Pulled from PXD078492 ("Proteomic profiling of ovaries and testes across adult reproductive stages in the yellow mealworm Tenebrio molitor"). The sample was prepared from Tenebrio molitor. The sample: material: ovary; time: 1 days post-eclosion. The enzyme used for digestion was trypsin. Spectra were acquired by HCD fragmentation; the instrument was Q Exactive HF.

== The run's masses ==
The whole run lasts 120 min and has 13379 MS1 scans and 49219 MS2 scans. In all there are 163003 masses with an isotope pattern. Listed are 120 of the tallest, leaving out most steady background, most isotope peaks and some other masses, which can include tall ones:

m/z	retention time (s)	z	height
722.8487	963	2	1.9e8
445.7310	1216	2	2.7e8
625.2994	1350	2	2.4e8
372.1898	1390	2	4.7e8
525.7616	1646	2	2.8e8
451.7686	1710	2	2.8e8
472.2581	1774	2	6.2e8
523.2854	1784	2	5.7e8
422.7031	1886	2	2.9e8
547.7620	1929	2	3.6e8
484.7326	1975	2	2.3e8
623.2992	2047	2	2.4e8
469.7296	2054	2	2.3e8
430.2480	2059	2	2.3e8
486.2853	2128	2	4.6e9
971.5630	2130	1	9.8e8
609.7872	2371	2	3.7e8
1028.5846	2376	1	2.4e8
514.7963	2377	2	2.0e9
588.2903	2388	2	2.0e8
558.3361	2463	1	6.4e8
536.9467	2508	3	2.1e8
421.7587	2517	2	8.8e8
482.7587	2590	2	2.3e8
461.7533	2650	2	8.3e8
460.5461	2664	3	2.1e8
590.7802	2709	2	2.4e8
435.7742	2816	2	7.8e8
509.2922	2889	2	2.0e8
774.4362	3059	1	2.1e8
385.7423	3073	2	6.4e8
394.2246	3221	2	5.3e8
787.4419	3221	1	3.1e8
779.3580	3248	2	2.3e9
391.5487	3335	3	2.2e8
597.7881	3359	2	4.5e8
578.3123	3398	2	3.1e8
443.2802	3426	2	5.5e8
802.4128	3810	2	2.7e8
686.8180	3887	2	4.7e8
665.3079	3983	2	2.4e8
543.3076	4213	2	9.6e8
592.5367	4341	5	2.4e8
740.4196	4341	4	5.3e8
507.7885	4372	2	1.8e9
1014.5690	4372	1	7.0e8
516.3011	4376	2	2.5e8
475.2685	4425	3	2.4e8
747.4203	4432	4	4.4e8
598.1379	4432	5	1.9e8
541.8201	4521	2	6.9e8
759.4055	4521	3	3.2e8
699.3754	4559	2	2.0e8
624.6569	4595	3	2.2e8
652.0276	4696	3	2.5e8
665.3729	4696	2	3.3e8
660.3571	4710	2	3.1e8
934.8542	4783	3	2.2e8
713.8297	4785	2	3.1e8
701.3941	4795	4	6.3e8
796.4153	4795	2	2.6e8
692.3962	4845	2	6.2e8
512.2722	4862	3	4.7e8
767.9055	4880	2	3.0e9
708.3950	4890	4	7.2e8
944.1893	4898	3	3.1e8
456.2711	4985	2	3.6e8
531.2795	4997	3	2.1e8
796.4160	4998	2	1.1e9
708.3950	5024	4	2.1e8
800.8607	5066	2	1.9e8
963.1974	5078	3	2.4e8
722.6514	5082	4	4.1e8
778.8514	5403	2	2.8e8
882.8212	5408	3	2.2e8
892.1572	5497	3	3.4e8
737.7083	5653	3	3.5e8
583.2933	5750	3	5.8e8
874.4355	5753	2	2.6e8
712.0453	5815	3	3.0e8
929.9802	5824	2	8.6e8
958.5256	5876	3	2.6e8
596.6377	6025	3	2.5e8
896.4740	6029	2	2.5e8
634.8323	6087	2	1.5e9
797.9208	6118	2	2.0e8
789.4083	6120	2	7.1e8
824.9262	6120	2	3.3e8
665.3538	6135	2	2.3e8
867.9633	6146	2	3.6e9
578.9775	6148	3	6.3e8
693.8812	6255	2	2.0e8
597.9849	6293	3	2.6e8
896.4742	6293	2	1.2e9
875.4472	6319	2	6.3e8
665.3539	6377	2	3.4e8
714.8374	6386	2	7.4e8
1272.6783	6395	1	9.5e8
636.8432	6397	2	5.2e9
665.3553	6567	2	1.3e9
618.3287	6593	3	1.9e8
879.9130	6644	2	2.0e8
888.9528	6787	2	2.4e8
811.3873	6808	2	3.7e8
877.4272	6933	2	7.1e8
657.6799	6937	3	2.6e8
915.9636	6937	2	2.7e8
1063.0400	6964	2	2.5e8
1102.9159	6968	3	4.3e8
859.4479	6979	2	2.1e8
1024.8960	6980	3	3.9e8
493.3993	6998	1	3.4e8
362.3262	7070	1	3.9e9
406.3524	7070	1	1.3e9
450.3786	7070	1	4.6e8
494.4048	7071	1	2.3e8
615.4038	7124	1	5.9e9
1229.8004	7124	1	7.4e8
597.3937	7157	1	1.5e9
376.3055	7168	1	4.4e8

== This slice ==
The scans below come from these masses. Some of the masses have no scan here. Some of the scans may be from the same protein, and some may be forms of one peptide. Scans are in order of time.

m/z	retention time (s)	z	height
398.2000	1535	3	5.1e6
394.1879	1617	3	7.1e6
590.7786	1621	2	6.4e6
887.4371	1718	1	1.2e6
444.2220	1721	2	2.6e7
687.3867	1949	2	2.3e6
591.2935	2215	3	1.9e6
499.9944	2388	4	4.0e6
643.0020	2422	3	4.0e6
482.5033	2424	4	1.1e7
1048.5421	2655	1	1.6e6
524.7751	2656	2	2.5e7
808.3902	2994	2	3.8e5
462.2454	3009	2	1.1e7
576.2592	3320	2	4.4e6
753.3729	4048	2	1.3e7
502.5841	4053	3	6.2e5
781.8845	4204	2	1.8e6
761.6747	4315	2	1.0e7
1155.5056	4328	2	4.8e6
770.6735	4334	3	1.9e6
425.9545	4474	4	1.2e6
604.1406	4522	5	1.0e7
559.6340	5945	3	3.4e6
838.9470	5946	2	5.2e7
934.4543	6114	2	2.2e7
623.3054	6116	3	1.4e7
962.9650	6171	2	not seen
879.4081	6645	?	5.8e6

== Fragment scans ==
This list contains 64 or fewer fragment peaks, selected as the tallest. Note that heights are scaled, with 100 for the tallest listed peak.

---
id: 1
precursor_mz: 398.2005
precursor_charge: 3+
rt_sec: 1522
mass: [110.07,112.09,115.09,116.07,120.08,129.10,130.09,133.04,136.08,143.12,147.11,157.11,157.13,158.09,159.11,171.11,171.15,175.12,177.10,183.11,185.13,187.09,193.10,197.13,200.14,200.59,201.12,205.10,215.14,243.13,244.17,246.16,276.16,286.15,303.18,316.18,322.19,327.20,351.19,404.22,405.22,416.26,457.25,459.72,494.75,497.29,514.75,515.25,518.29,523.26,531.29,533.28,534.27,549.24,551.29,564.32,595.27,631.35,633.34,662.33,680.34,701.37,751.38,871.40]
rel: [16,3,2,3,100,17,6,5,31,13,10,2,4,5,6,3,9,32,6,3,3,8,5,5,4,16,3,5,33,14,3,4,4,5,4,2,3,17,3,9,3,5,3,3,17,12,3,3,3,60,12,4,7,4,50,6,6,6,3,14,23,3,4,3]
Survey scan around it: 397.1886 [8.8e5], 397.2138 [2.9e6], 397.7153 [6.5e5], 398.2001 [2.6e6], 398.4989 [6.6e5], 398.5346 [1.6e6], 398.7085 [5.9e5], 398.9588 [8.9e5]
Fragment assignments: 175.12 is y1 +R; 303.18 is y2 +Q; 497.29 is y4 +PP; 327.20 is y5 2+ +R; 494.75 is y8 2+ +GYD; 523.26 is y9 2+ +G; 205.10 is b2 +FG; 157.11 is y1-H2O; 158.09 is y1-NH3; 286.15 is y2-NH3; 751.38 is y6-NH3; 514.75 is y9-NH3 2+; 177.10 is a2; 112.09 is imm(R-NH3); 120.08 is imm(F); 136.08 is imm(Y); 515.25 is y9-NH3 2+ iso1
Interpretation: FGGYDRPPQR
Conf.: 99%

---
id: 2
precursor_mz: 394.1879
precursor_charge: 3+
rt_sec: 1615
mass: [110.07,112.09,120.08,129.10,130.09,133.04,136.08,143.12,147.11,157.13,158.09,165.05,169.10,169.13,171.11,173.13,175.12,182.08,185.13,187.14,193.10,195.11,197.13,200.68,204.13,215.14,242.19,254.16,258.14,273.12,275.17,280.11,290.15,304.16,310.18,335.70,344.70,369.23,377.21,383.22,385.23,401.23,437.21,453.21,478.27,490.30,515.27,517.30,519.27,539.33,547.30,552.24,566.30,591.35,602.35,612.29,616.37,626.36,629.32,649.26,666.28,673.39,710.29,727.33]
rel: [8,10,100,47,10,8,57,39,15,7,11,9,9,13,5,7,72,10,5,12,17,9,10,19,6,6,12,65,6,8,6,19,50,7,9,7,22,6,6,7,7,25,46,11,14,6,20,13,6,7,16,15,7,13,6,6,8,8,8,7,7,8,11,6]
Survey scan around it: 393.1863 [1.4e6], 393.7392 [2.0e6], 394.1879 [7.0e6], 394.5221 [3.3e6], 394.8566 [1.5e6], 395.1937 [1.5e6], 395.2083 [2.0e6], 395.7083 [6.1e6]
Fragment assignments: 175.12 is y1 +R; 290.15 is y2 +D; 437.21 is y3 +F; 552.24 is y4 +D; 666.28 is y5 +N; 254.16 is b2 +RP; 401.23 is b3 +F; 515.27 is b4 +N; 629.32 is b5 +N; 158.09 is y1-NH3; 273.12 is y2-NH3; 649.26 is y5-NH3; 383.22 is b3-H2O; 612.29 is b5-NH3; 112.09 is imm(R-NH3); 120.08 is imm(F)
Interpretation: RPFNNDFDR
Conf.: 99%

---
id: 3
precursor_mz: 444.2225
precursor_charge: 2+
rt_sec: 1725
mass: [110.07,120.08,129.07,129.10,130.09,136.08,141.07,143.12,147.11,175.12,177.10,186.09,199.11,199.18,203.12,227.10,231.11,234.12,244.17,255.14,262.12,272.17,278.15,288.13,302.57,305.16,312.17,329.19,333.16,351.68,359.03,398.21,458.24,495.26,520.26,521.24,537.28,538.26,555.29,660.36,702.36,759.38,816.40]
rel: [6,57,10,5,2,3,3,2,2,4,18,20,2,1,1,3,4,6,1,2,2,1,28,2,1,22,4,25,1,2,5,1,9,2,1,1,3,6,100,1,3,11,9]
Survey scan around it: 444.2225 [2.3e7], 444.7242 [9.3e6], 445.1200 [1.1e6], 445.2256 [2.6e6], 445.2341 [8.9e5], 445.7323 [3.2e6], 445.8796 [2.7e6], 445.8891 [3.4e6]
Fragment assignments: 175.12 is y1 +R; 272.17 is y2 +P; 329.19 is y3 +G; 458.24 is y4 +E; 555.29 is y5 +P; 278.15 is y5 2+; 702.36 is y6 +F; 351.68 is y6 2+; 759.38 is y7 +G; 816.40 is y8 +G; 129.07 is b2 +AG; 186.09 is b3 +G; 333.16 is b4 +F; 255.14 is y2-NH3; 312.17 is y3-NH3; 537.28 is y5-H2O; 538.26 is y5-NH3; 305.16 is a4; 199.11 is PE-CO internal; 227.10 is PE internal; 262.12 is GGF internal; 120.08 is imm(F)
Interpretation: AGGFPEGPR
Conf.: 99%

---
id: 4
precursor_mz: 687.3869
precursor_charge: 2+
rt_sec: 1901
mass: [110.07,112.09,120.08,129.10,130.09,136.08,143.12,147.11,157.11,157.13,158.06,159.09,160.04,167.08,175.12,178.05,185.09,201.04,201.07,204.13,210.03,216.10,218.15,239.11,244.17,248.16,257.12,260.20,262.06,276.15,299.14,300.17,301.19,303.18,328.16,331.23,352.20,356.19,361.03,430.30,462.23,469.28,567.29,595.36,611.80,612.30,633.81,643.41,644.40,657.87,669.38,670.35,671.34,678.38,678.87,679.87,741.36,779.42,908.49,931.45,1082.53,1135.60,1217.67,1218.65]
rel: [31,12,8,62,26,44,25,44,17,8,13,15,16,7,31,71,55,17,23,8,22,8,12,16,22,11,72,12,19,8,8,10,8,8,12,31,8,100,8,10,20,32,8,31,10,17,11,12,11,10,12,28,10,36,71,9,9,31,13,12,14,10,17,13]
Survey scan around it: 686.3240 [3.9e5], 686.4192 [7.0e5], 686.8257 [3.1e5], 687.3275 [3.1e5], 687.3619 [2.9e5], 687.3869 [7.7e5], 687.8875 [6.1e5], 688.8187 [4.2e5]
Fragment assignments: 175.12 is y1 +R; 779.42 is y7; 1217.67 is y11; 595.36 is b5; 908.49 is b8 +QQG; 157.11 is y1-H2O; 352.20 is y3-NH3; 678.38 is p-H2O 2+; 678.87 is p-NH3 2+; 112.09 is imm(R-NH3)
Interpretation: RPLLDQQGPPPR
Conf.: 90%

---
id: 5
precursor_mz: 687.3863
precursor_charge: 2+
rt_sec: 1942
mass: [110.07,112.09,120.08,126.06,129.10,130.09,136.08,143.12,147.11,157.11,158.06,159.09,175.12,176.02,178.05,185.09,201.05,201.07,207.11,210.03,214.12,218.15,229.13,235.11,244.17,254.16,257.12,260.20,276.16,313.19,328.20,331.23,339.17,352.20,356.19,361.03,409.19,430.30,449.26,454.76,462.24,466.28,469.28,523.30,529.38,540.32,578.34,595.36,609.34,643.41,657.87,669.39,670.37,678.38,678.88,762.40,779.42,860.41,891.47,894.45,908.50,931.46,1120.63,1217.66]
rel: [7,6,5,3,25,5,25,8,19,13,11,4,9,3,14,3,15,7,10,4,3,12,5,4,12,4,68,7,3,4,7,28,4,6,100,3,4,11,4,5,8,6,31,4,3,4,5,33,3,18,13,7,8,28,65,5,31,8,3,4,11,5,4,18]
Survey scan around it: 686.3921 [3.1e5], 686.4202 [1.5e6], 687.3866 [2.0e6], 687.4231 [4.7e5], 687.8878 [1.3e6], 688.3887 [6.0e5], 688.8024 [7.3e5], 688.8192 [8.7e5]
Same precursor as scan 4. Shared peaks include that scan's b5, b8, y1, y7 and y11.
Fragment assignments: 175.12 is y1 +R; 466.28 is y4 +PPP; 523.30 is y5 +G; 779.42 is y7 +QQ; 894.45 is y8 +D; 1120.63 is y10 +LL; 1217.66 is y11 +P; 609.34 is y11 2+; 254.16 is b2 +RP; 595.36 is b5 +LLD; 908.50 is b8 +QQG; 454.76 is b8 2+; 157.11 is y1-H2O; 352.20 is y3-NH3; 449.26 is y4-NH3; 762.40 is y7-NH3; 578.34 is b5-NH3; 891.47 is b8-NH3; 678.38 is p-H2O 2+; 678.88 is p-NH3 2+; 112.09 is imm(R-NH3)
Interpretation: RPLLDQQGPPPR
Conf.: 99%

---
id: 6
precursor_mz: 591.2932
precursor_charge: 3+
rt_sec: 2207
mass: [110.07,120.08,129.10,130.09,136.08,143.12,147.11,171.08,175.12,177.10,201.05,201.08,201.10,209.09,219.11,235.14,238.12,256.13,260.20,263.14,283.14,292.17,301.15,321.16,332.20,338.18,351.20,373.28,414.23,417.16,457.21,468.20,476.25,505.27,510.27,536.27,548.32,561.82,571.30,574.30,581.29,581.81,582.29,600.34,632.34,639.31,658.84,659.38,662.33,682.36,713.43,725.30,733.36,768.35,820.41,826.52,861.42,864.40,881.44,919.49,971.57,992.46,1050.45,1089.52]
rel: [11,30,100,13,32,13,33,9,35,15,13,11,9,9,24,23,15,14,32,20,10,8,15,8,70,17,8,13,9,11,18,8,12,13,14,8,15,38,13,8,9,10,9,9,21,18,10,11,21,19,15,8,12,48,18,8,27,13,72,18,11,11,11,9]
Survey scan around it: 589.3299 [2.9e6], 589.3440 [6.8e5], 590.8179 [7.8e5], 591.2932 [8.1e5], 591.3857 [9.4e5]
Fragment assignments: 175.12 is y1 +R; 662.33 is y6; 733.36 is y7 +A; 861.42 is y9 +GA; 992.46 is y10 +M; 1089.52 is y11 +P; 457.21 is b4; 682.36 is b6 +PK; 120.08 is imm(F)
Interpretation: RDQGPKPMGAAGGFPER isolated at M+1
Conf.: 90%

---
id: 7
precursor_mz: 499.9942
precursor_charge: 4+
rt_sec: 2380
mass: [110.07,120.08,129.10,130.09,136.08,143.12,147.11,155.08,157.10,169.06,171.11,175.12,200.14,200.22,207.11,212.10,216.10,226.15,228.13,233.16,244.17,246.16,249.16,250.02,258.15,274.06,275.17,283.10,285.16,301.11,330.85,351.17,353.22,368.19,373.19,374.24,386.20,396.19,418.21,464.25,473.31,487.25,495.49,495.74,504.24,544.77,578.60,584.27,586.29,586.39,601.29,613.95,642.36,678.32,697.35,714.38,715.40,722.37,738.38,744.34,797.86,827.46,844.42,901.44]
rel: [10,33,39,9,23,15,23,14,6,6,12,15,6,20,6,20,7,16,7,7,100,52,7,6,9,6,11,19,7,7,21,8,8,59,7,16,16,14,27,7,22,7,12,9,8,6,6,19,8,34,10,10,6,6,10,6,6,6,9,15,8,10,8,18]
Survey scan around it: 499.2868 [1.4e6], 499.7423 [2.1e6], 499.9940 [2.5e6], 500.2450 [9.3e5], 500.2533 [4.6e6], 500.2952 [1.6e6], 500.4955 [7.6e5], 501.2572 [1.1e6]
Fragment assignments: 175.12 is y1 +R; 246.16 is y2 +A; 678.32 is y6; 330.85 is y8 3+ +RR; 613.95 is y15 3+; 744.34 is b6; 584.27 is b14 3+; 487.25 is y8-NH3 2+; 544.77 is y9-NH3 2+; 495.49 is p-NH3 4+; 120.08 is imm(F); 136.08 is imm(Y); 495.74 is p-NH3 4+ iso1
Interpretation: RPFNNDFDRRPYGDAR isolated at M+1
Conf.: 85%

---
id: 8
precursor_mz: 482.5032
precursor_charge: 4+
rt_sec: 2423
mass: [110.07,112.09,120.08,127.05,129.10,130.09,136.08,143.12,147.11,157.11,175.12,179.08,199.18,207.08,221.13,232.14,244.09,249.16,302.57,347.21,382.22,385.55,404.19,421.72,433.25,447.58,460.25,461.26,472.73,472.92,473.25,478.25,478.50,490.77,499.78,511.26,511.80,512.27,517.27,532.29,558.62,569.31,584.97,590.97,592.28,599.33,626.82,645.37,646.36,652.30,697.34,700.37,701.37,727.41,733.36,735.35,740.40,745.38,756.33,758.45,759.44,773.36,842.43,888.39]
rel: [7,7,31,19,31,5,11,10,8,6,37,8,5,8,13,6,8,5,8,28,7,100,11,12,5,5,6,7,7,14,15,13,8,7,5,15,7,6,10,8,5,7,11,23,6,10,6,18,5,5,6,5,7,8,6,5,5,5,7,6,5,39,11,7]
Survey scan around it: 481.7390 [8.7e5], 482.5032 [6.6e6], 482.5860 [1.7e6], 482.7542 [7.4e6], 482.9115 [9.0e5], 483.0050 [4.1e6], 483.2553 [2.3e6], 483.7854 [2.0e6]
Fragment assignments: 175.12 is y1 +R; 404.19 is y3 +ND; 517.27 is y4 +L; 727.41 is y6 +PL; 347.21 is y8 3+ +RR; 385.55 is y9 3+ +D; 472.92 is y11 3+ +FD; 558.62 is y14 3+ +AGE; 590.97 is y15 3+ +P; 382.22 is b4; 511.26 is b5 +E; 773.36 is b7 +FD; 888.39 is b8 +D; 584.97 is b15 3+; 157.11 is y1-H2O; 433.25 is y7-H2O 2+; 511.80 is y8-NH3 2+; 569.31 is y9-NH3 2+; 626.82 is y10-NH3 2+; 756.33 is b7-NH3; 592.28 is b10-NH3 2+; 478.25 is p-NH3 4+; 112.09 is imm(R-NH3); 120.08 is imm(F); 473.25 is y11 3+ iso1; 478.50 is p-NH3 4+ iso1
Interpretation: RPAGEFDDRRPLLNDR
Conf.: 99%

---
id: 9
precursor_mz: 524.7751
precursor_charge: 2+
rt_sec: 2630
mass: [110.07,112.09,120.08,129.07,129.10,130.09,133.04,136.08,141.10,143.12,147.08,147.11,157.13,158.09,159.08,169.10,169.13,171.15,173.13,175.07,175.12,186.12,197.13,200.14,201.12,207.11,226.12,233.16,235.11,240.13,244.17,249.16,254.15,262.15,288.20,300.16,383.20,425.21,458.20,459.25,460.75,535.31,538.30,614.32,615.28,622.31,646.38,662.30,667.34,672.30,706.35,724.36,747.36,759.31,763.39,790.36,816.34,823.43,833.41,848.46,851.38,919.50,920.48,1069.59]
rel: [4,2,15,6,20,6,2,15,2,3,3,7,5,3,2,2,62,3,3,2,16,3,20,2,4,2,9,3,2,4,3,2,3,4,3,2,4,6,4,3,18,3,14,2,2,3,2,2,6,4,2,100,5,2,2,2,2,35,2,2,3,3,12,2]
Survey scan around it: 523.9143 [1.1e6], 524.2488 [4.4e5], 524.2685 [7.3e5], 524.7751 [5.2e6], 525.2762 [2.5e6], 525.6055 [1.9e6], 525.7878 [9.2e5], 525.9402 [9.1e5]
Fragment assignments: 175.12 is y1 +R; 262.15 is y2 +S; 425.21 is y3 +Y; 538.30 is y4 +L; 667.34 is y5 +E; 724.36 is y6 +G; 823.43 is y7 +V; 920.48 is y8 +P; 460.75 is y8 2+; 129.07 is b2 +GA; 226.12 is b3 +P; 158.09 is y1-NH3; 706.35 is y6-H2O; 169.13 is PV-CO internal; 197.13 is PV internal; 254.15 is PVG internal; 300.16 is GEL internal; 383.20 is PVGE internal; 112.09 is imm(R-NH3); 136.08 is imm(Y)
Interpretation: GAPVGELYSR
Conf.: 99%

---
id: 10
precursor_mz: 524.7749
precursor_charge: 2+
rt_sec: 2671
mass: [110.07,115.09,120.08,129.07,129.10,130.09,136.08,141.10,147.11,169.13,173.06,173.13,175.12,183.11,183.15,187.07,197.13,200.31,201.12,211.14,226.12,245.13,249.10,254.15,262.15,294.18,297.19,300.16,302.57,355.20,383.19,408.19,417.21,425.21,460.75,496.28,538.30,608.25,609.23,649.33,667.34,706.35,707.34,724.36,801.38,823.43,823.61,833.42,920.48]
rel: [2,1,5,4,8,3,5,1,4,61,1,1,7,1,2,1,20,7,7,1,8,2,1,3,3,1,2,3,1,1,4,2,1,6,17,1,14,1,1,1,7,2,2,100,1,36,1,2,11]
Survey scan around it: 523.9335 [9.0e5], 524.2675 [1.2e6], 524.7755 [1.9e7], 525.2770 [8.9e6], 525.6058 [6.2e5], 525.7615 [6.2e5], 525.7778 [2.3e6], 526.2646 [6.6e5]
Same precursor as scan 9. The peaks in common include scan 9's y2, y3, y4, y5, y6, y7, y8 and y8 2+.
Fragment assignments: 175.12 is y1 +R; 262.15 is y2 +S; 425.21 is y3 +Y; 538.30 is y4 +L; 667.34 is y5 +E; 724.36 is y6 +G; 823.43 is y7 +V; 920.48 is y8 +P; 460.75 is y8 2+; 129.07 is b2 +GA; 226.12 is b3 +P; 245.13 is y2-NH3; 408.19 is y3-NH3; 649.33 is y5-H2O; 706.35 is y6-H2O; 169.13 is PV-CO internal; 187.07 is GE internal; 197.13 is PV internal; 254.15 is PVG internal; 300.16 is GEL internal; 383.19 is PVGE internal; 496.28 is PVGEL internal; 136.08 is imm(Y)
Interpretation: GAPVGELYSR
Conf.: 99%

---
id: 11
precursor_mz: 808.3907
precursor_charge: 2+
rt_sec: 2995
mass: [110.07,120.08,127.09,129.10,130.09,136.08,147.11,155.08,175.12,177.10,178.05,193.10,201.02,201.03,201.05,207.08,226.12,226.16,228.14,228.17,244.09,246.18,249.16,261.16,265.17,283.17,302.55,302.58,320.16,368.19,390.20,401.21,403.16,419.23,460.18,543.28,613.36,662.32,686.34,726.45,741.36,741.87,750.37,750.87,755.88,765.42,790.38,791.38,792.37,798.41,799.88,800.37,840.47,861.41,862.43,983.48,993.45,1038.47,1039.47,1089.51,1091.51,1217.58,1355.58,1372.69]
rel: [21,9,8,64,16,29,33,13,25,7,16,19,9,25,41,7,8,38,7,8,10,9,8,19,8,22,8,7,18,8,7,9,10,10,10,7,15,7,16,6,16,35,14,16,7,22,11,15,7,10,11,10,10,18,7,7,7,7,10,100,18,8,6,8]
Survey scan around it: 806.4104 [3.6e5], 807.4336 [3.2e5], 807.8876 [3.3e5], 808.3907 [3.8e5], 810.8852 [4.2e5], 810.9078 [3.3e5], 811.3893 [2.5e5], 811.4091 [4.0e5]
Fragment assignments: 175.12 is y1 +R; 401.21 is y3 +PE; 662.32 is y6 +GGF; 861.41 is y9 +GAA; 1089.51 is y11 +PM; 686.34 is y14 2+ +GPK; 750.37 is y15 2+ +Q; 244.09 is b2 +DQ; 741.36 is y15-H2O 2+; 741.87 is y15-NH3 2+; 993.45 is b11-NH3; 283.17 is GPK internal; 120.08 is imm(F); 750.87 is y15 2+ iso1
Interpretation: DQGPKPMGAAGGFPER isolated at M+1
Conf.: 90%

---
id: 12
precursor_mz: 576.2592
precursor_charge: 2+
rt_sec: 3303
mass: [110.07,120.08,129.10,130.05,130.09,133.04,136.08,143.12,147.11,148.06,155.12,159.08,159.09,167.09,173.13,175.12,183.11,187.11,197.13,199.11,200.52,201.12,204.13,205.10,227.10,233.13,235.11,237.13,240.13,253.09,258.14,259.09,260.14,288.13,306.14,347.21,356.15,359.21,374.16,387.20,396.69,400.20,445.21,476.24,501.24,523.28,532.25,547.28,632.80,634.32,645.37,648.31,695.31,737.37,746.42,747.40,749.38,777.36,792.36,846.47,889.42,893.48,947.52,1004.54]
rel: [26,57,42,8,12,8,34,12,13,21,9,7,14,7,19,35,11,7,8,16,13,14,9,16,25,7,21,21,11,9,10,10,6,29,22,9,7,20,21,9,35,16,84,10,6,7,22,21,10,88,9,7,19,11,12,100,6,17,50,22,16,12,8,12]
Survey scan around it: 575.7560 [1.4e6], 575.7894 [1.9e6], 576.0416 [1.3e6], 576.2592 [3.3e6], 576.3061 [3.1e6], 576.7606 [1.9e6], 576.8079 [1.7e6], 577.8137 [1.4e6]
Fragment assignments: 175.12 is y1 +R; 532.25 is y6; 695.31 is y7 +Y; 792.36 is y8 +P; 396.69 is y8 2+; 889.42 is y9 +P; 445.21 is y9 2+; 400.20 is y4-H2O; 235.11 is a2; 120.08 is imm(F); 136.08 is imm(Y)
Interpretation: DFPPYGGAGDR
Conf.: 85%
Probable second peptide in the scan: FGTVLSAEATR (2+, m/z 576.31): 205.10 is b2; 306.14 is b3; 347.21 is y3; 476.24 is y4; 547.28 is y5; 634.32 is y6; 747.40 is y7; 846.47 is y8; 947.52 is y9; 1004.54 is y10

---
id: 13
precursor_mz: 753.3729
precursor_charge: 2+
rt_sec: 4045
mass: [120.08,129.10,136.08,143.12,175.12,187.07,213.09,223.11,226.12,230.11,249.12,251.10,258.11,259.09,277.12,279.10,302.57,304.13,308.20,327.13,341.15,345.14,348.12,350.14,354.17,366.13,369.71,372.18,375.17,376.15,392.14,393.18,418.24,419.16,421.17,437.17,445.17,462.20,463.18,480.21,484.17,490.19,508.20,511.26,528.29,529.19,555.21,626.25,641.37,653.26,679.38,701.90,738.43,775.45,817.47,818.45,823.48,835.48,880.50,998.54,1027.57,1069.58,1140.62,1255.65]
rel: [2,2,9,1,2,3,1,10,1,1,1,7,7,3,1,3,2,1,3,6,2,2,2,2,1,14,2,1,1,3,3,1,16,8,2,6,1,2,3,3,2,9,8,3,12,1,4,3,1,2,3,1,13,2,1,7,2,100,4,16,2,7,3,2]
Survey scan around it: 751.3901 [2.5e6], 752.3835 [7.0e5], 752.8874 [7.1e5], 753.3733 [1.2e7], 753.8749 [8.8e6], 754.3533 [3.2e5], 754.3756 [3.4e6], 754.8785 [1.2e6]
Fragment assignments: 175.12 is y1 +R; 528.29 is y4 +PQQ; 641.37 is y5 +L; 738.43 is y6 +P; 369.71 is y6 2+; 835.48 is y7 +P; 418.24 is y7 2+; 998.54 is y8 +Y; 1069.58 is y9 +A; 1140.62 is y10 +A; 1255.65 is y11 +D; 251.10 is b2 +SY; 366.13 is b3 +D; 437.17 is b4 +A; 508.20 is b5 +A; 511.26 is y4-NH3; 818.45 is y7-NH3; 348.12 is b3-H2O; 419.16 is b4-H2O; 490.19 is b5-H2O; 653.26 is b6-H2O; 223.11 is a2; 480.21 is a5; 187.07 is DA internal; 226.12 is PQ internal; 258.11 is DAA internal; 279.10 is YD internal; 308.20 is PPL internal; 350.14 is YDA internal; 421.17 is YDAA internal; 136.08 is imm(Y)
Interpretation: SYDAAYPPLPQQR
Conf.: 99%

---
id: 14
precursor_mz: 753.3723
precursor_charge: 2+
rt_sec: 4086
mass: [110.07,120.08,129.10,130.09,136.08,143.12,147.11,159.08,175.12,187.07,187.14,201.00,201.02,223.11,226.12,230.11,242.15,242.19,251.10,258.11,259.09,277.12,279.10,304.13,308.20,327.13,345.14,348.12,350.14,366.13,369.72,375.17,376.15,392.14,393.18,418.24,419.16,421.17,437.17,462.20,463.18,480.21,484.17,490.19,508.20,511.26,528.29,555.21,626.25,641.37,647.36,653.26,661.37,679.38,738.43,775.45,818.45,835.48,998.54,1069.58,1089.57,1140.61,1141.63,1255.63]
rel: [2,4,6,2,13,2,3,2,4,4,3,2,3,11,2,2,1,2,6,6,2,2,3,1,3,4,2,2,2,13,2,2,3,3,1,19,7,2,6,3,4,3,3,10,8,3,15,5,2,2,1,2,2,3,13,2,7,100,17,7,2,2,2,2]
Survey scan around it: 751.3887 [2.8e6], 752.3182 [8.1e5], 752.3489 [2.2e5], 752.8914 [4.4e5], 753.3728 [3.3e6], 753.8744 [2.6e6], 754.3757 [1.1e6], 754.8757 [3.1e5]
Same precursor as scan 13. Shared peaks include scan 13's y6, y6 2+, y7, y7 2+, y8, y9, y10 and y11.
Fragment assignments: 175.12 is y1 +R; 528.29 is y4 +PQQ; 641.37 is y5 +L; 738.43 is y6 +P; 369.72 is y6 2+; 835.48 is y7 +P; 418.24 is y7 2+; 998.54 is y8 +Y; 1069.58 is y9 +A; 1140.61 is y10 +A; 1255.63 is y11 +D; 251.10 is b2 +SY; 366.13 is b3 +D; 437.17 is b4 +A; 508.20 is b5 +A; 511.26 is y4-NH3; 818.45 is y7-NH3; 348.12 is b3-H2O; 419.16 is b4-H2O; 490.19 is b5-H2O; 653.26 is b6-H2O; 223.11 is a2; 480.21 is a5; 159.08 is DA-CO internal; 187.07 is DA internal; 226.12 is PQ internal; 258.11 is DAA internal; 279.10 is YD internal; 308.20 is PPL internal; 350.14 is YDA internal; 421.17 is YDAA internal; 661.37 is PPLPQQ internal; 136.08 is imm(Y)
Interpretation: SYDAAYPPLPQQR
Conf.: 99%

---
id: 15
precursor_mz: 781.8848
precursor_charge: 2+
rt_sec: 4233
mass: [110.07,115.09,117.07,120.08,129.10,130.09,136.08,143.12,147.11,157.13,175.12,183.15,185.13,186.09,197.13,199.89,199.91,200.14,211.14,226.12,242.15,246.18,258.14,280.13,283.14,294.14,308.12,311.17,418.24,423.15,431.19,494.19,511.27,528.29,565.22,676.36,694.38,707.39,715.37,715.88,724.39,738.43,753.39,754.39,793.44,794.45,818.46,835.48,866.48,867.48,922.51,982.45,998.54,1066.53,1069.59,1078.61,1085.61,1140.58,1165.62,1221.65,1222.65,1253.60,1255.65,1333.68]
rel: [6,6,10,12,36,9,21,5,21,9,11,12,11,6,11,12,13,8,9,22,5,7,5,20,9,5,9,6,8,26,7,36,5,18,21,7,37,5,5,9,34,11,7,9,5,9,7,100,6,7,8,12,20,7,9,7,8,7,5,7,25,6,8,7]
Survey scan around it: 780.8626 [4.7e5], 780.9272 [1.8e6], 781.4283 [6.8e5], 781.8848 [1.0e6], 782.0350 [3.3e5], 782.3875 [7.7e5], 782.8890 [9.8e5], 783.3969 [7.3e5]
Relative to scan 13, the neutral mass is about 57.02 Da heavier. The peaks in common include that scan's y1, y4, y6, y7, y7 2+, y8, y9 and y11. Moved by the same mass: that scan's b2 to 308.12, b3 to 423.15, b4 to 494.19, b5 to 565.22.
Fragment assignments: 175.12 is y1 +R; 528.29 is y4 +PQQ; 738.43 is y6 +PL; 835.48 is y7 +P; 418.24 is y7 2+; 998.54 is y8 +Y; 1069.59 is y9 +A; 1255.65 is y11 +DA; 308.12 is b2 +[Carbamidomethyl]-SY; 423.15 is b3 +D; 494.19 is b4 +A; 565.22 is b5 +A; 511.27 is y4-NH3; 818.46 is y7-NH3; 117.07 is a1; 280.13 is a2; 183.15 is PL-CO internal; 211.14 is PL internal; 226.12 is PQ internal; 136.08 is imm(Y)
Interpretation: [Carbamidomethyl]-SYDAAYPPLPQQR
Conf.: 75%

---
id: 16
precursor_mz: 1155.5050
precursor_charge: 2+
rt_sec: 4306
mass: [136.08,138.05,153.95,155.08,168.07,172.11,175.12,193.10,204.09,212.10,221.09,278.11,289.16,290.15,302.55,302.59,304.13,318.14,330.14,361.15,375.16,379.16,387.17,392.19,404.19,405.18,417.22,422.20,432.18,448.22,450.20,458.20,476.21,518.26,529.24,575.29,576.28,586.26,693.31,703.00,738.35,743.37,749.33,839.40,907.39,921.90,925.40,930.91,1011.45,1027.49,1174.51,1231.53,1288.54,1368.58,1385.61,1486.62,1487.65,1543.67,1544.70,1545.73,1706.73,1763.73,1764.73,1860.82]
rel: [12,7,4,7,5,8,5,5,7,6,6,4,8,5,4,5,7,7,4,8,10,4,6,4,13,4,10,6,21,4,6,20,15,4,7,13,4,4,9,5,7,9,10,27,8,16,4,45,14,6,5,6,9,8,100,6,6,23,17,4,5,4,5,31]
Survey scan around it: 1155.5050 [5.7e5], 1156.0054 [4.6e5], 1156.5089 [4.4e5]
Fragment assignments: 175.12 is y1 +R; 289.16 is y3 +GG; 417.22 is y5 +GA; 518.26 is y6 +T; 575.29 is y7 +G; 738.35 is y8 +Y; 839.40 is y9 +T; 1011.45 is y11 +GD; 1174.51 is y12 +Y; 1231.53 is y13 +G; 1288.54 is y14 +G; 1385.61 is y15 +P; 693.31 is y15 2+; 1543.67 is y17 +GT; 1706.73 is y18 +Y; 1860.82 is y20 +PG; 930.91 is y20 2+; 221.09 is b2 +GY; 278.11 is b3 +G; 379.16 is b4 +T; 450.20 is b5 +A; 925.40 is b10; 1368.58 is y15-NH3; 921.90 is y20-H2O 2+; 361.15 is b4-H2O; 432.18 is b5-H2O; 529.24 is b6-H2O; 586.26 is b7-H2O; 749.33 is b8-H2O; 907.39 is b10-H2O; 193.10 is a2; 422.20 is a5; 155.08 is PG internal; 212.10 is PGG internal; 318.14 is PGY internal; 375.16 is PGYG internal; 476.21 is PGYGT internal; 136.08 is imm(Y)
Interpretation: GYGTAPGYGTPGGYGDTYGTGAGGR
Conf.: 99%

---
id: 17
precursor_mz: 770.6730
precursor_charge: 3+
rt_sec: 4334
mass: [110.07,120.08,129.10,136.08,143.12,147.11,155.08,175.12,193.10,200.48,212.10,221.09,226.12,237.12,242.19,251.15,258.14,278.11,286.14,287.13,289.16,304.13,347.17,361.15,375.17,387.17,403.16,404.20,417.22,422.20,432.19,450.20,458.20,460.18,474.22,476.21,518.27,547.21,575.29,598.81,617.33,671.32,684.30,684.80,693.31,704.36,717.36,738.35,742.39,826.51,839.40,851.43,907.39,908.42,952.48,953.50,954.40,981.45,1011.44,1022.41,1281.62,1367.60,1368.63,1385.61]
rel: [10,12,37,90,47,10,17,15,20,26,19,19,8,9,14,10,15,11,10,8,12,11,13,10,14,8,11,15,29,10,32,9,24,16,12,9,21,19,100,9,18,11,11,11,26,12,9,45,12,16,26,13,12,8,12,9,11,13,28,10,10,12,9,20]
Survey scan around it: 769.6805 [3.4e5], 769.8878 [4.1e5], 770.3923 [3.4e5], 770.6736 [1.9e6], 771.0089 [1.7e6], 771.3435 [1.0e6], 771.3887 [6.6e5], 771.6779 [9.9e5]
The same neutral mass as scan 16, in a different charge state and at about the same time. Recurring here: scan 16's y5, y6, y7, y8, y9, y11, y15 and y15 2+.
Fragment assignments: 175.12 is y1 +R; 289.16 is y3 +GG; 417.22 is y5 +GA; 518.27 is y6 +T; 575.29 is y7 +G; 738.35 is y8 +Y; 839.40 is y9 +T; 1011.44 is y11 +GD; 1385.61 is y15; 693.31 is y15 2+; 221.09 is b2 +GY; 278.11 is b3 +G; 450.20 is b5 +TA; 1367.60 is y15-H2O; 684.30 is y15-H2O 2+; 361.15 is b4-H2O; 432.19 is b5-H2O; 907.39 is b10-H2O; 193.10 is a2; 422.20 is a5; 155.08 is PG internal; 212.10 is PGG internal; 226.12 is APG internal; 287.13 is GTGA internal; 375.17 is PGYG internal; 476.21 is PGYGT internal; 547.21 is PGGYGD internal; 136.08 is imm(Y); 684.80 is y15-H2O 2+ iso1
Interpretation: GYGTAPGYGTPGGYGDTYGTGAGGR
Conf.: 99%

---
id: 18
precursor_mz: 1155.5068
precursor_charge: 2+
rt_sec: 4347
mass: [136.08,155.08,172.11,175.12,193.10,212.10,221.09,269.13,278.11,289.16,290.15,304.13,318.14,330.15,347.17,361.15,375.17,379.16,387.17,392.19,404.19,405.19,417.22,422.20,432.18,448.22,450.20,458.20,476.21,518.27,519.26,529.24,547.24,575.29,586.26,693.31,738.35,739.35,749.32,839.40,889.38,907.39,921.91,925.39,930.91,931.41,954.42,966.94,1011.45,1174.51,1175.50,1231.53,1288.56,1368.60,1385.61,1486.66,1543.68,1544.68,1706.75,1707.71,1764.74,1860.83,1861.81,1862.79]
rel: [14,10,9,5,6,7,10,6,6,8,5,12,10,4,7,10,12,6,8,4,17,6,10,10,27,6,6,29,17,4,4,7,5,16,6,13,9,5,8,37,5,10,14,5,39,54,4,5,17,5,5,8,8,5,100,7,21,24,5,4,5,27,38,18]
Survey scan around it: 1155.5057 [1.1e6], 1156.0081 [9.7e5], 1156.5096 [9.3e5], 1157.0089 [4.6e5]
The same neutral mass as scan 17, at another charge and at about the same time. Recurring here: that scan's y5, y6, y7, y8, y9, y11, y15 and y15 2+.
Fragment assignments: 175.12 is y1 +R; 289.16 is y3 +GG; 417.22 is y5 +GA; 518.27 is y6 +T; 575.29 is y7 +G; 738.35 is y8 +Y; 839.40 is y9 +T; 1011.45 is y11 +GD; 1174.51 is y12 +Y; 1231.53 is y13 +G; 1288.56 is y14 +G; 1385.61 is y15 +P; 693.31 is y15 2+; 1486.66 is y16 +T; 1543.68 is y17 +G; 1706.75 is y18 +Y; 1860.83 is y20 +PG; 930.91 is y20 2+; 221.09 is b2 +GY; 278.11 is b3 +G; 379.16 is b4 +T; 450.20 is b5 +A; 921.91 is y20-H2O 2+; 361.15 is b4-H2O; 432.18 is b5-H2O; 529.24 is b6-H2O; 586.26 is b7-H2O; 749.32 is b8-H2O; 907.39 is b10-H2O; 193.10 is a2; 422.20 is a5; 155.08 is PG internal; 212.10 is PGG internal; 318.14 is PGY internal; 375.17 is PGYG internal; 476.21 is PGYGT internal; 136.08 is imm(Y); 931.41 is y20 2+ iso1; 1544.68 is y17 iso1
Interpretation: GYGTAPGYGTPGGYGDTYGTGAGGR
Conf.: 99%

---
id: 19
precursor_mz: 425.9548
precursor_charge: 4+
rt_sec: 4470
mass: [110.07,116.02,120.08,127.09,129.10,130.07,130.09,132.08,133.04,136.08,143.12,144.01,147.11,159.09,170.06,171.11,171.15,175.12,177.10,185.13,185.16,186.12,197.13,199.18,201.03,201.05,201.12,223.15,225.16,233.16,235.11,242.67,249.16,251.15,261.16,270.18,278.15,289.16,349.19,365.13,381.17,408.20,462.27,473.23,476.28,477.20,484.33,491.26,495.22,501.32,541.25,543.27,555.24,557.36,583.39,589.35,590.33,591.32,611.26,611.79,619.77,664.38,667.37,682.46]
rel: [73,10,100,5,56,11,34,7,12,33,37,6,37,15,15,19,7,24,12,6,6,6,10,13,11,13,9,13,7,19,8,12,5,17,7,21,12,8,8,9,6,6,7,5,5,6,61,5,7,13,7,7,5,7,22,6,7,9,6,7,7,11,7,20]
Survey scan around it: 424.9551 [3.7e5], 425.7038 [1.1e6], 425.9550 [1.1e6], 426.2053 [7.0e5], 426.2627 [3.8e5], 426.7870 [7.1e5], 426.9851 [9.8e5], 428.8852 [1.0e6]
Fragment assignments: 147.11 is y1 +K; 278.15 is y2 +M; 349.19 is y3 +A; 462.27 is y4 +L; 591.32 is y5 +E; 543.27 is y9 2+; 408.20 is y10 3+ +H; 365.13 is b3 +C[Carbamidomethyl]GF; 555.24 is b9 2+; 619.77 is b10 2+ +E; 129.10 is y1-H2O; 130.09 is y1-NH3; 133.04 is a1; 110.07 is imm(H); 120.08 is imm(F)
Interpretation: C[Carbamidomethyl]GFLHLEDHELAMK isolated at M+1
Conf.: 99%

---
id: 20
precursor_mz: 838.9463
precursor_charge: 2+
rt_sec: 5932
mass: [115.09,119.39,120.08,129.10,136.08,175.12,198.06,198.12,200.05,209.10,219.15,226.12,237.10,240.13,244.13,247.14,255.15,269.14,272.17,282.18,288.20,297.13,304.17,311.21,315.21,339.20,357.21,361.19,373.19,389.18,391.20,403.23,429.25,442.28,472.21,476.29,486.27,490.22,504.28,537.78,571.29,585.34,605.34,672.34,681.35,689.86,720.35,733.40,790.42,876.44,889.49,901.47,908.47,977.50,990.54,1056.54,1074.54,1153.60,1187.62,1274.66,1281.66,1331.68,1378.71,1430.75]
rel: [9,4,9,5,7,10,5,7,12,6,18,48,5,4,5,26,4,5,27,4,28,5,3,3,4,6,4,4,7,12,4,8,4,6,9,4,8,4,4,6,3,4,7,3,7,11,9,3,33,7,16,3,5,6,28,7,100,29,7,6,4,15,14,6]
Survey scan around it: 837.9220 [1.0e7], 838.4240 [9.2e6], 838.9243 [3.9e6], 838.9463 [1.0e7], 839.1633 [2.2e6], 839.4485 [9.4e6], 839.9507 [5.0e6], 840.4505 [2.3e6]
Fragment assignments: 175.12 is y1 +R; 288.20 is y2 +L; 720.35 is y6; 876.44 is y8 +GV; 977.50 is y9 +T; 1074.54 is y10 +P; 537.78 is y10 2+; 1187.62 is y11 +L; 1331.68 is y13 +GS; 1430.75 is y14 +V; 247.14 is b2 +VF; 403.23 is b4 +VG; 1274.66 is b13; 1056.54 is y10-H2O; 585.34 is b6-H2O; 219.15 is a2; 226.12 is VGS-H2O internal; 244.13 is VGS internal; 304.17 is FVG internal; 357.21 is VGSL internal; 391.20 is FVGS internal; 120.08 is imm(F)
Interpretation: VFVGSLPTGVTTDDLR
Conf.: 99%

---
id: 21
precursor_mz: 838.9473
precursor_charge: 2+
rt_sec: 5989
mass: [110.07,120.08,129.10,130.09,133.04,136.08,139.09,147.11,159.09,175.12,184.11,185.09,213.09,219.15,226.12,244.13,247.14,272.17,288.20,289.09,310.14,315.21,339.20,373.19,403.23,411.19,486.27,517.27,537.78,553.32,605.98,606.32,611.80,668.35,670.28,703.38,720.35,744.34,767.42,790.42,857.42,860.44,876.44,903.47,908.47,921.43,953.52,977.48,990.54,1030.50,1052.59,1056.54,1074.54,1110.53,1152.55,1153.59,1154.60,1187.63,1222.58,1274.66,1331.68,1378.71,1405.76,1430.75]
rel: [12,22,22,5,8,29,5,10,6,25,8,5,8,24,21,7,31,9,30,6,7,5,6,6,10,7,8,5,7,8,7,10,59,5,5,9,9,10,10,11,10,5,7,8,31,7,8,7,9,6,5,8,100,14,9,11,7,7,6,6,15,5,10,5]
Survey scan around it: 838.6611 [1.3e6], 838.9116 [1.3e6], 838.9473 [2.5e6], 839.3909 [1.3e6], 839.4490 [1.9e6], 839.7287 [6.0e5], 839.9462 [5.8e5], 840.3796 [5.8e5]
Same precursor as scan 20. Shared peaks include that scan's y6, y8, y9, y10, y10 2+, y11, y13 and y14.
Fragment assignments: 175.12 is y1 +R; 288.20 is y2 +L; 720.35 is y6; 876.44 is y8 +GV; 977.48 is y9 +T; 1074.54 is y10 +P; 537.78 is y10 2+; 1187.63 is y11 +L; 1331.68 is y13 +GS; 1430.75 is y14 +V; 247.14 is b2 +VF; 403.23 is b4 +VG; 1274.66 is b13; 1056.54 is y10-H2O; 219.15 is a2; 226.12 is VGS-H2O internal; 244.13 is VGS internal; 120.08 is imm(F)
Interpretation: VFVGSLPTGVTTDDLR
Conf.: 99%

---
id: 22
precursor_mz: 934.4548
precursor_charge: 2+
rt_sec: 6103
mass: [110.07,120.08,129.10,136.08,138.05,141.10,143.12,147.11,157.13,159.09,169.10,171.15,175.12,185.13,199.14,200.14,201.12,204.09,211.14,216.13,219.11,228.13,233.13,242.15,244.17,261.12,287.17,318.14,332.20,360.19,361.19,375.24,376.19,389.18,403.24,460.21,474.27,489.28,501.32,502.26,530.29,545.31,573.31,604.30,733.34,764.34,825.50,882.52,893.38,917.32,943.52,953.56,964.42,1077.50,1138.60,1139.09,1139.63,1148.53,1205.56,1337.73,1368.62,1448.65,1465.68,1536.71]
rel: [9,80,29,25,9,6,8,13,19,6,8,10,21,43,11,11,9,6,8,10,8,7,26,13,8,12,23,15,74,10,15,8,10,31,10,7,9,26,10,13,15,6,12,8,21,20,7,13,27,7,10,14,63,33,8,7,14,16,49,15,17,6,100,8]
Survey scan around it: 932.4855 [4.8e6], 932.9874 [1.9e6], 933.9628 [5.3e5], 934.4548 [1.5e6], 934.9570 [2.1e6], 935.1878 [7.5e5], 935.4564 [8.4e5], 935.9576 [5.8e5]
Fragment assignments: 175.12 is y1 +R; 376.19 is y3 +SN; 489.28 is y4 +I; 604.30 is y5 +D; 764.34 is y6 +C[Carbamidomethyl]; 893.38 is y7 +E; 964.42 is y8 +A; 1077.50 is y9 +I; 1148.53 is y10 +A; 1205.56 is y11 +G; 1368.62 is y12 +Y; 1465.68 is y13 +P; 733.34 is y13 2+; 1536.71 is y14 +A; 185.13 is b2 +AL; 332.20 is b3 +F; 403.24 is b4 +A; 1448.65 is y13-NH3; 157.13 is a2; 375.24 is a4; 141.10 is AP-CO internal; 169.10 is AP internal; 201.12 is IS internal; 219.11 is FA internal; 233.13 is PY-CO internal; 242.15 is GAI internal; 261.12 is PY internal; 318.14 is PYG internal; 389.18 is APYG internal; 502.26 is PYGAI internal; 573.31 is PYGAIA internal; 120.08 is imm(F); 136.08 is imm(Y)
Interpretation: ALFAPYGAIAEC[Carbamidomethyl]DISNR
Conf.: 99%

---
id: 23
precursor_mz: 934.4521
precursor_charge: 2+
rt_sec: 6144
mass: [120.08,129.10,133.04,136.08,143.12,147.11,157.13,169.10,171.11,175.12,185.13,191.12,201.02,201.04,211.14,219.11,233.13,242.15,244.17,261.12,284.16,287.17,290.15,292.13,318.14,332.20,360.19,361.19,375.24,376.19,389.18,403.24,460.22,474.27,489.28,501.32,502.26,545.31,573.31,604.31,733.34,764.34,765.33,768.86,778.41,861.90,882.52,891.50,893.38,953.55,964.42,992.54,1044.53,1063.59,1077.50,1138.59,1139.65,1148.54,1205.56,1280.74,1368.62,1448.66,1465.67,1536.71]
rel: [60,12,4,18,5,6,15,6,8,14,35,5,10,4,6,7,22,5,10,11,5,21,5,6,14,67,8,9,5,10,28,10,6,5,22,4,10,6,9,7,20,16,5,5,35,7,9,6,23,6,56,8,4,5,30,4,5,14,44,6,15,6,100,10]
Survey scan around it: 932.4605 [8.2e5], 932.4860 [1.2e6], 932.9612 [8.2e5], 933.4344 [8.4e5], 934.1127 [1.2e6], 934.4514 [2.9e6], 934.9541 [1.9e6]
Same precursor as scan 22. The peaks in common include scan 22's y8, y9, y10, y11, y12, y13, y13 2+ and y14.
Fragment assignments: 175.12 is y1 +R; 376.19 is y3 +SN; 489.28 is y4 +I; 604.31 is y5 +D; 764.34 is y6 +C[Carbamidomethyl]; 893.38 is y7 +E; 964.42 is y8 +A; 1077.50 is y9 +I; 1148.54 is y10 +A; 1205.56 is y11 +G; 1368.62 is y12 +Y; 1465.67 is y13 +P; 733.34 is y13 2+; 1536.71 is y14 +A; 768.86 is y14 2+; 185.13 is b2 +AL; 332.20 is b3 +F; 403.24 is b4 +A; 157.13 is a2; 375.24 is a4; 169.10 is AP internal; 191.12 is FA-CO internal; 219.11 is FA internal; 233.13 is PY-CO internal; 242.15 is GAI internal; 261.12 is PY internal; 292.13 is YGA internal; 318.14 is PYG internal; 389.18 is APYG internal; 502.26 is PYGAI internal; 573.31 is PYGAIA internal; 120.08 is imm(F); 133.04 is imm(C(cam)); 136.08 is imm(Y)
Interpretation: ALFAPYGAIAEC[Carbamidomethyl]DISNR
Conf.: 99%

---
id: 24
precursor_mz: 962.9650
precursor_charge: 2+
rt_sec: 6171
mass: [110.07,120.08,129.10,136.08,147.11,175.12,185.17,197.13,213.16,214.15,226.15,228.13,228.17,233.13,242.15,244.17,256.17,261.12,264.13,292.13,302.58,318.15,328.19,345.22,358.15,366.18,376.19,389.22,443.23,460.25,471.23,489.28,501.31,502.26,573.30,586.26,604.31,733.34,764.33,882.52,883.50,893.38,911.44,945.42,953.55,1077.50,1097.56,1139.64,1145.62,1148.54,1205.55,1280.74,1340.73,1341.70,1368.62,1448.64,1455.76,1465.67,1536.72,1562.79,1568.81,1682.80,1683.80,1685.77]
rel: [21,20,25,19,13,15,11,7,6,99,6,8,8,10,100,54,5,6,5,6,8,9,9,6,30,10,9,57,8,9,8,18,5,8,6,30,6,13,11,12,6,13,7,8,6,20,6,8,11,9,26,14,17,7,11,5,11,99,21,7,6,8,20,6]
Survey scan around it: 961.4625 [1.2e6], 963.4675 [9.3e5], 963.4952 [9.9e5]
Compared with scan 22, this peptide measures about 57.02 Da heavier. Recurring here: scan 22's y7, y9, y10, y11, y12, y13, y13 2+ and y14. Shifted by that mass: that scan's b2 to 242.15, b3 to 389.22, b4 to 460.25.
Fragment assignments: 175.12 is y1 +R; 376.19 is y3 +SN; 489.28 is y4 +I; 604.31 is y5 +D; 764.33 is y6 +C[Carbamidomethyl]; 893.38 is y7 +E; 1077.50 is y9 +IA; 1148.54 is y10 +A; 1205.55 is y11 +G; 1368.62 is y12 +Y; 1465.67 is y13 +P; 733.34 is y13 2+; 1536.72 is y14 +A; 1683.80 is y15 +F; 242.15 is b2 +[Carbamidomethyl]-AL; 389.22 is b3 +F; 460.25 is b4 +A; 1448.64 is y13-NH3; 214.15 is a2; 233.13 is PY-CO internal; 256.17 is AIA internal; 261.12 is PY internal; 292.13 is YGA internal; 318.15 is PYG internal; 502.26 is PYGAI internal; 573.30 is PYGAIA internal; 120.08 is imm(F); 136.08 is imm(Y)
Interpretation: [Carbamidomethyl]-ALFAPYGAIAEC[Carbamidomethyl]DISNR
Conf.: 70%

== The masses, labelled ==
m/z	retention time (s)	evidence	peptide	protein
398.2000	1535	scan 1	FGGYDRPPQR	RRM domain-containing protein (A0A8J6LB88)
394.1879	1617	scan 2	RPFNNDFDR	RRM domain-containing protein (A0A8J6LB88)
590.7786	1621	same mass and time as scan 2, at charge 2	RPFNNDFDR	RRM domain-containing protein (A0A8J6LB88)
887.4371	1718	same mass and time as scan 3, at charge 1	AGGFPEGPR	RRM domain-containing protein (A0A8J6LB88)
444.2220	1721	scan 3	AGGFPEGPR	RRM domain-containing protein (A0A8J6LB88)
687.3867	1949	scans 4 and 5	RPLLDQQGPPPR	RRM domain-containing protein (A0A8J6LB88)
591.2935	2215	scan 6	RDQGPKPMGAAGGFPER isolated at M+1	RRM domain-containing protein (A0A8J6LB88)
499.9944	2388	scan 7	RPFNNDFDRRPYGDAR isolated at M+1	RRM domain-containing protein (A0A8J6LB88)
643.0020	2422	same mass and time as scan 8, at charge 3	RPAGEFDDRRPLLNDR	RRM domain-containing protein (A0A8J6LB88)
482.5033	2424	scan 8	RPAGEFDDRRPLLNDR	RRM domain-containing protein (A0A8J6LB88)
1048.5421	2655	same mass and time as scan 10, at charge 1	GAPVGELYSR	RRM domain-containing protein (A0A8J6LB88)
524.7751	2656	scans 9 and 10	GAPVGELYSR	RRM domain-containing protein (A0A8J6LB88)
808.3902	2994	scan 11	DQGPKPMGAAGGFPER isolated at M+1	RRM domain-containing protein (A0A8J6LB88)
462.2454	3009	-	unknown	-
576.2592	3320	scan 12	DFPPYGGAGDR	RRM domain-containing protein (A0A8J6LB88)
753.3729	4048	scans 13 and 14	SYDAAYPPLPQQR	RRM domain-containing protein (A0A8J6LB88)
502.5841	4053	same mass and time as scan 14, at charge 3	SYDAAYPPLPQQR	RRM domain-containing protein (A0A8J6LB88)
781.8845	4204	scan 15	[Carbamidomethyl]-SYDAAYPPLPQQR (uncertain)	RRM domain-containing protein (A0A8J6LB88), if the peptide is right
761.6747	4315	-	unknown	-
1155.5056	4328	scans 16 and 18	GYGTAPGYGTPGGYGDTYGTGAGGR	RRM domain-containing protein (A0A8J6LB88)
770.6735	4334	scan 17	GYGTAPGYGTPGGYGDTYGTGAGGR	RRM domain-containing protein (A0A8J6LB88)
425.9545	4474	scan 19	C[Carbamidomethyl]GFLHLEDHELAMK isolated at M+1	RRM domain-containing protein (A0A8J6LB88)
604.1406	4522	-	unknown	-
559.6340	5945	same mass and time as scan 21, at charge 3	VFVGSLPTGVTTDDLR	RRM domain-containing protein (A0A8J6LB88)
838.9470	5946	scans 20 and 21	VFVGSLPTGVTTDDLR	RRM domain-containing protein (A0A8J6LB88)
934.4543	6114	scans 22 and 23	ALFAPYGAIAEC[Carbamidomethyl]DISNR	RRM domain-containing protein (A0A8J6LB88)
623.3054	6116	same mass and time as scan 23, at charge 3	ALFAPYGAIAEC[Carbamidomethyl]DISNR	RRM domain-containing protein (A0A8J6LB88)
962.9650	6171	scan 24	[Carbamidomethyl]-ALFAPYGAIAEC[Carbamidomethyl]DISNR (uncertain)	RRM domain-containing protein (A0A8J6LB88), if the peptide is right
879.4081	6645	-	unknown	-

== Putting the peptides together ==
- Scans 1, 2, 3, 4, 5, 6, 7, 8, 9, 10, 11, 12, 13, 14, 16, 17, 18, 19, 20, 21, 22 and 23: 15 peptides of RRM domain-containing protein (GEV33_007274, A0A8J6LB88). These scans cover residues 951-997, 1063-1083, 1110-1134, 1141-1168, 1176-1202 and 1261-1298 of its 1300 residues. Scans 15 and 24 may belong here too.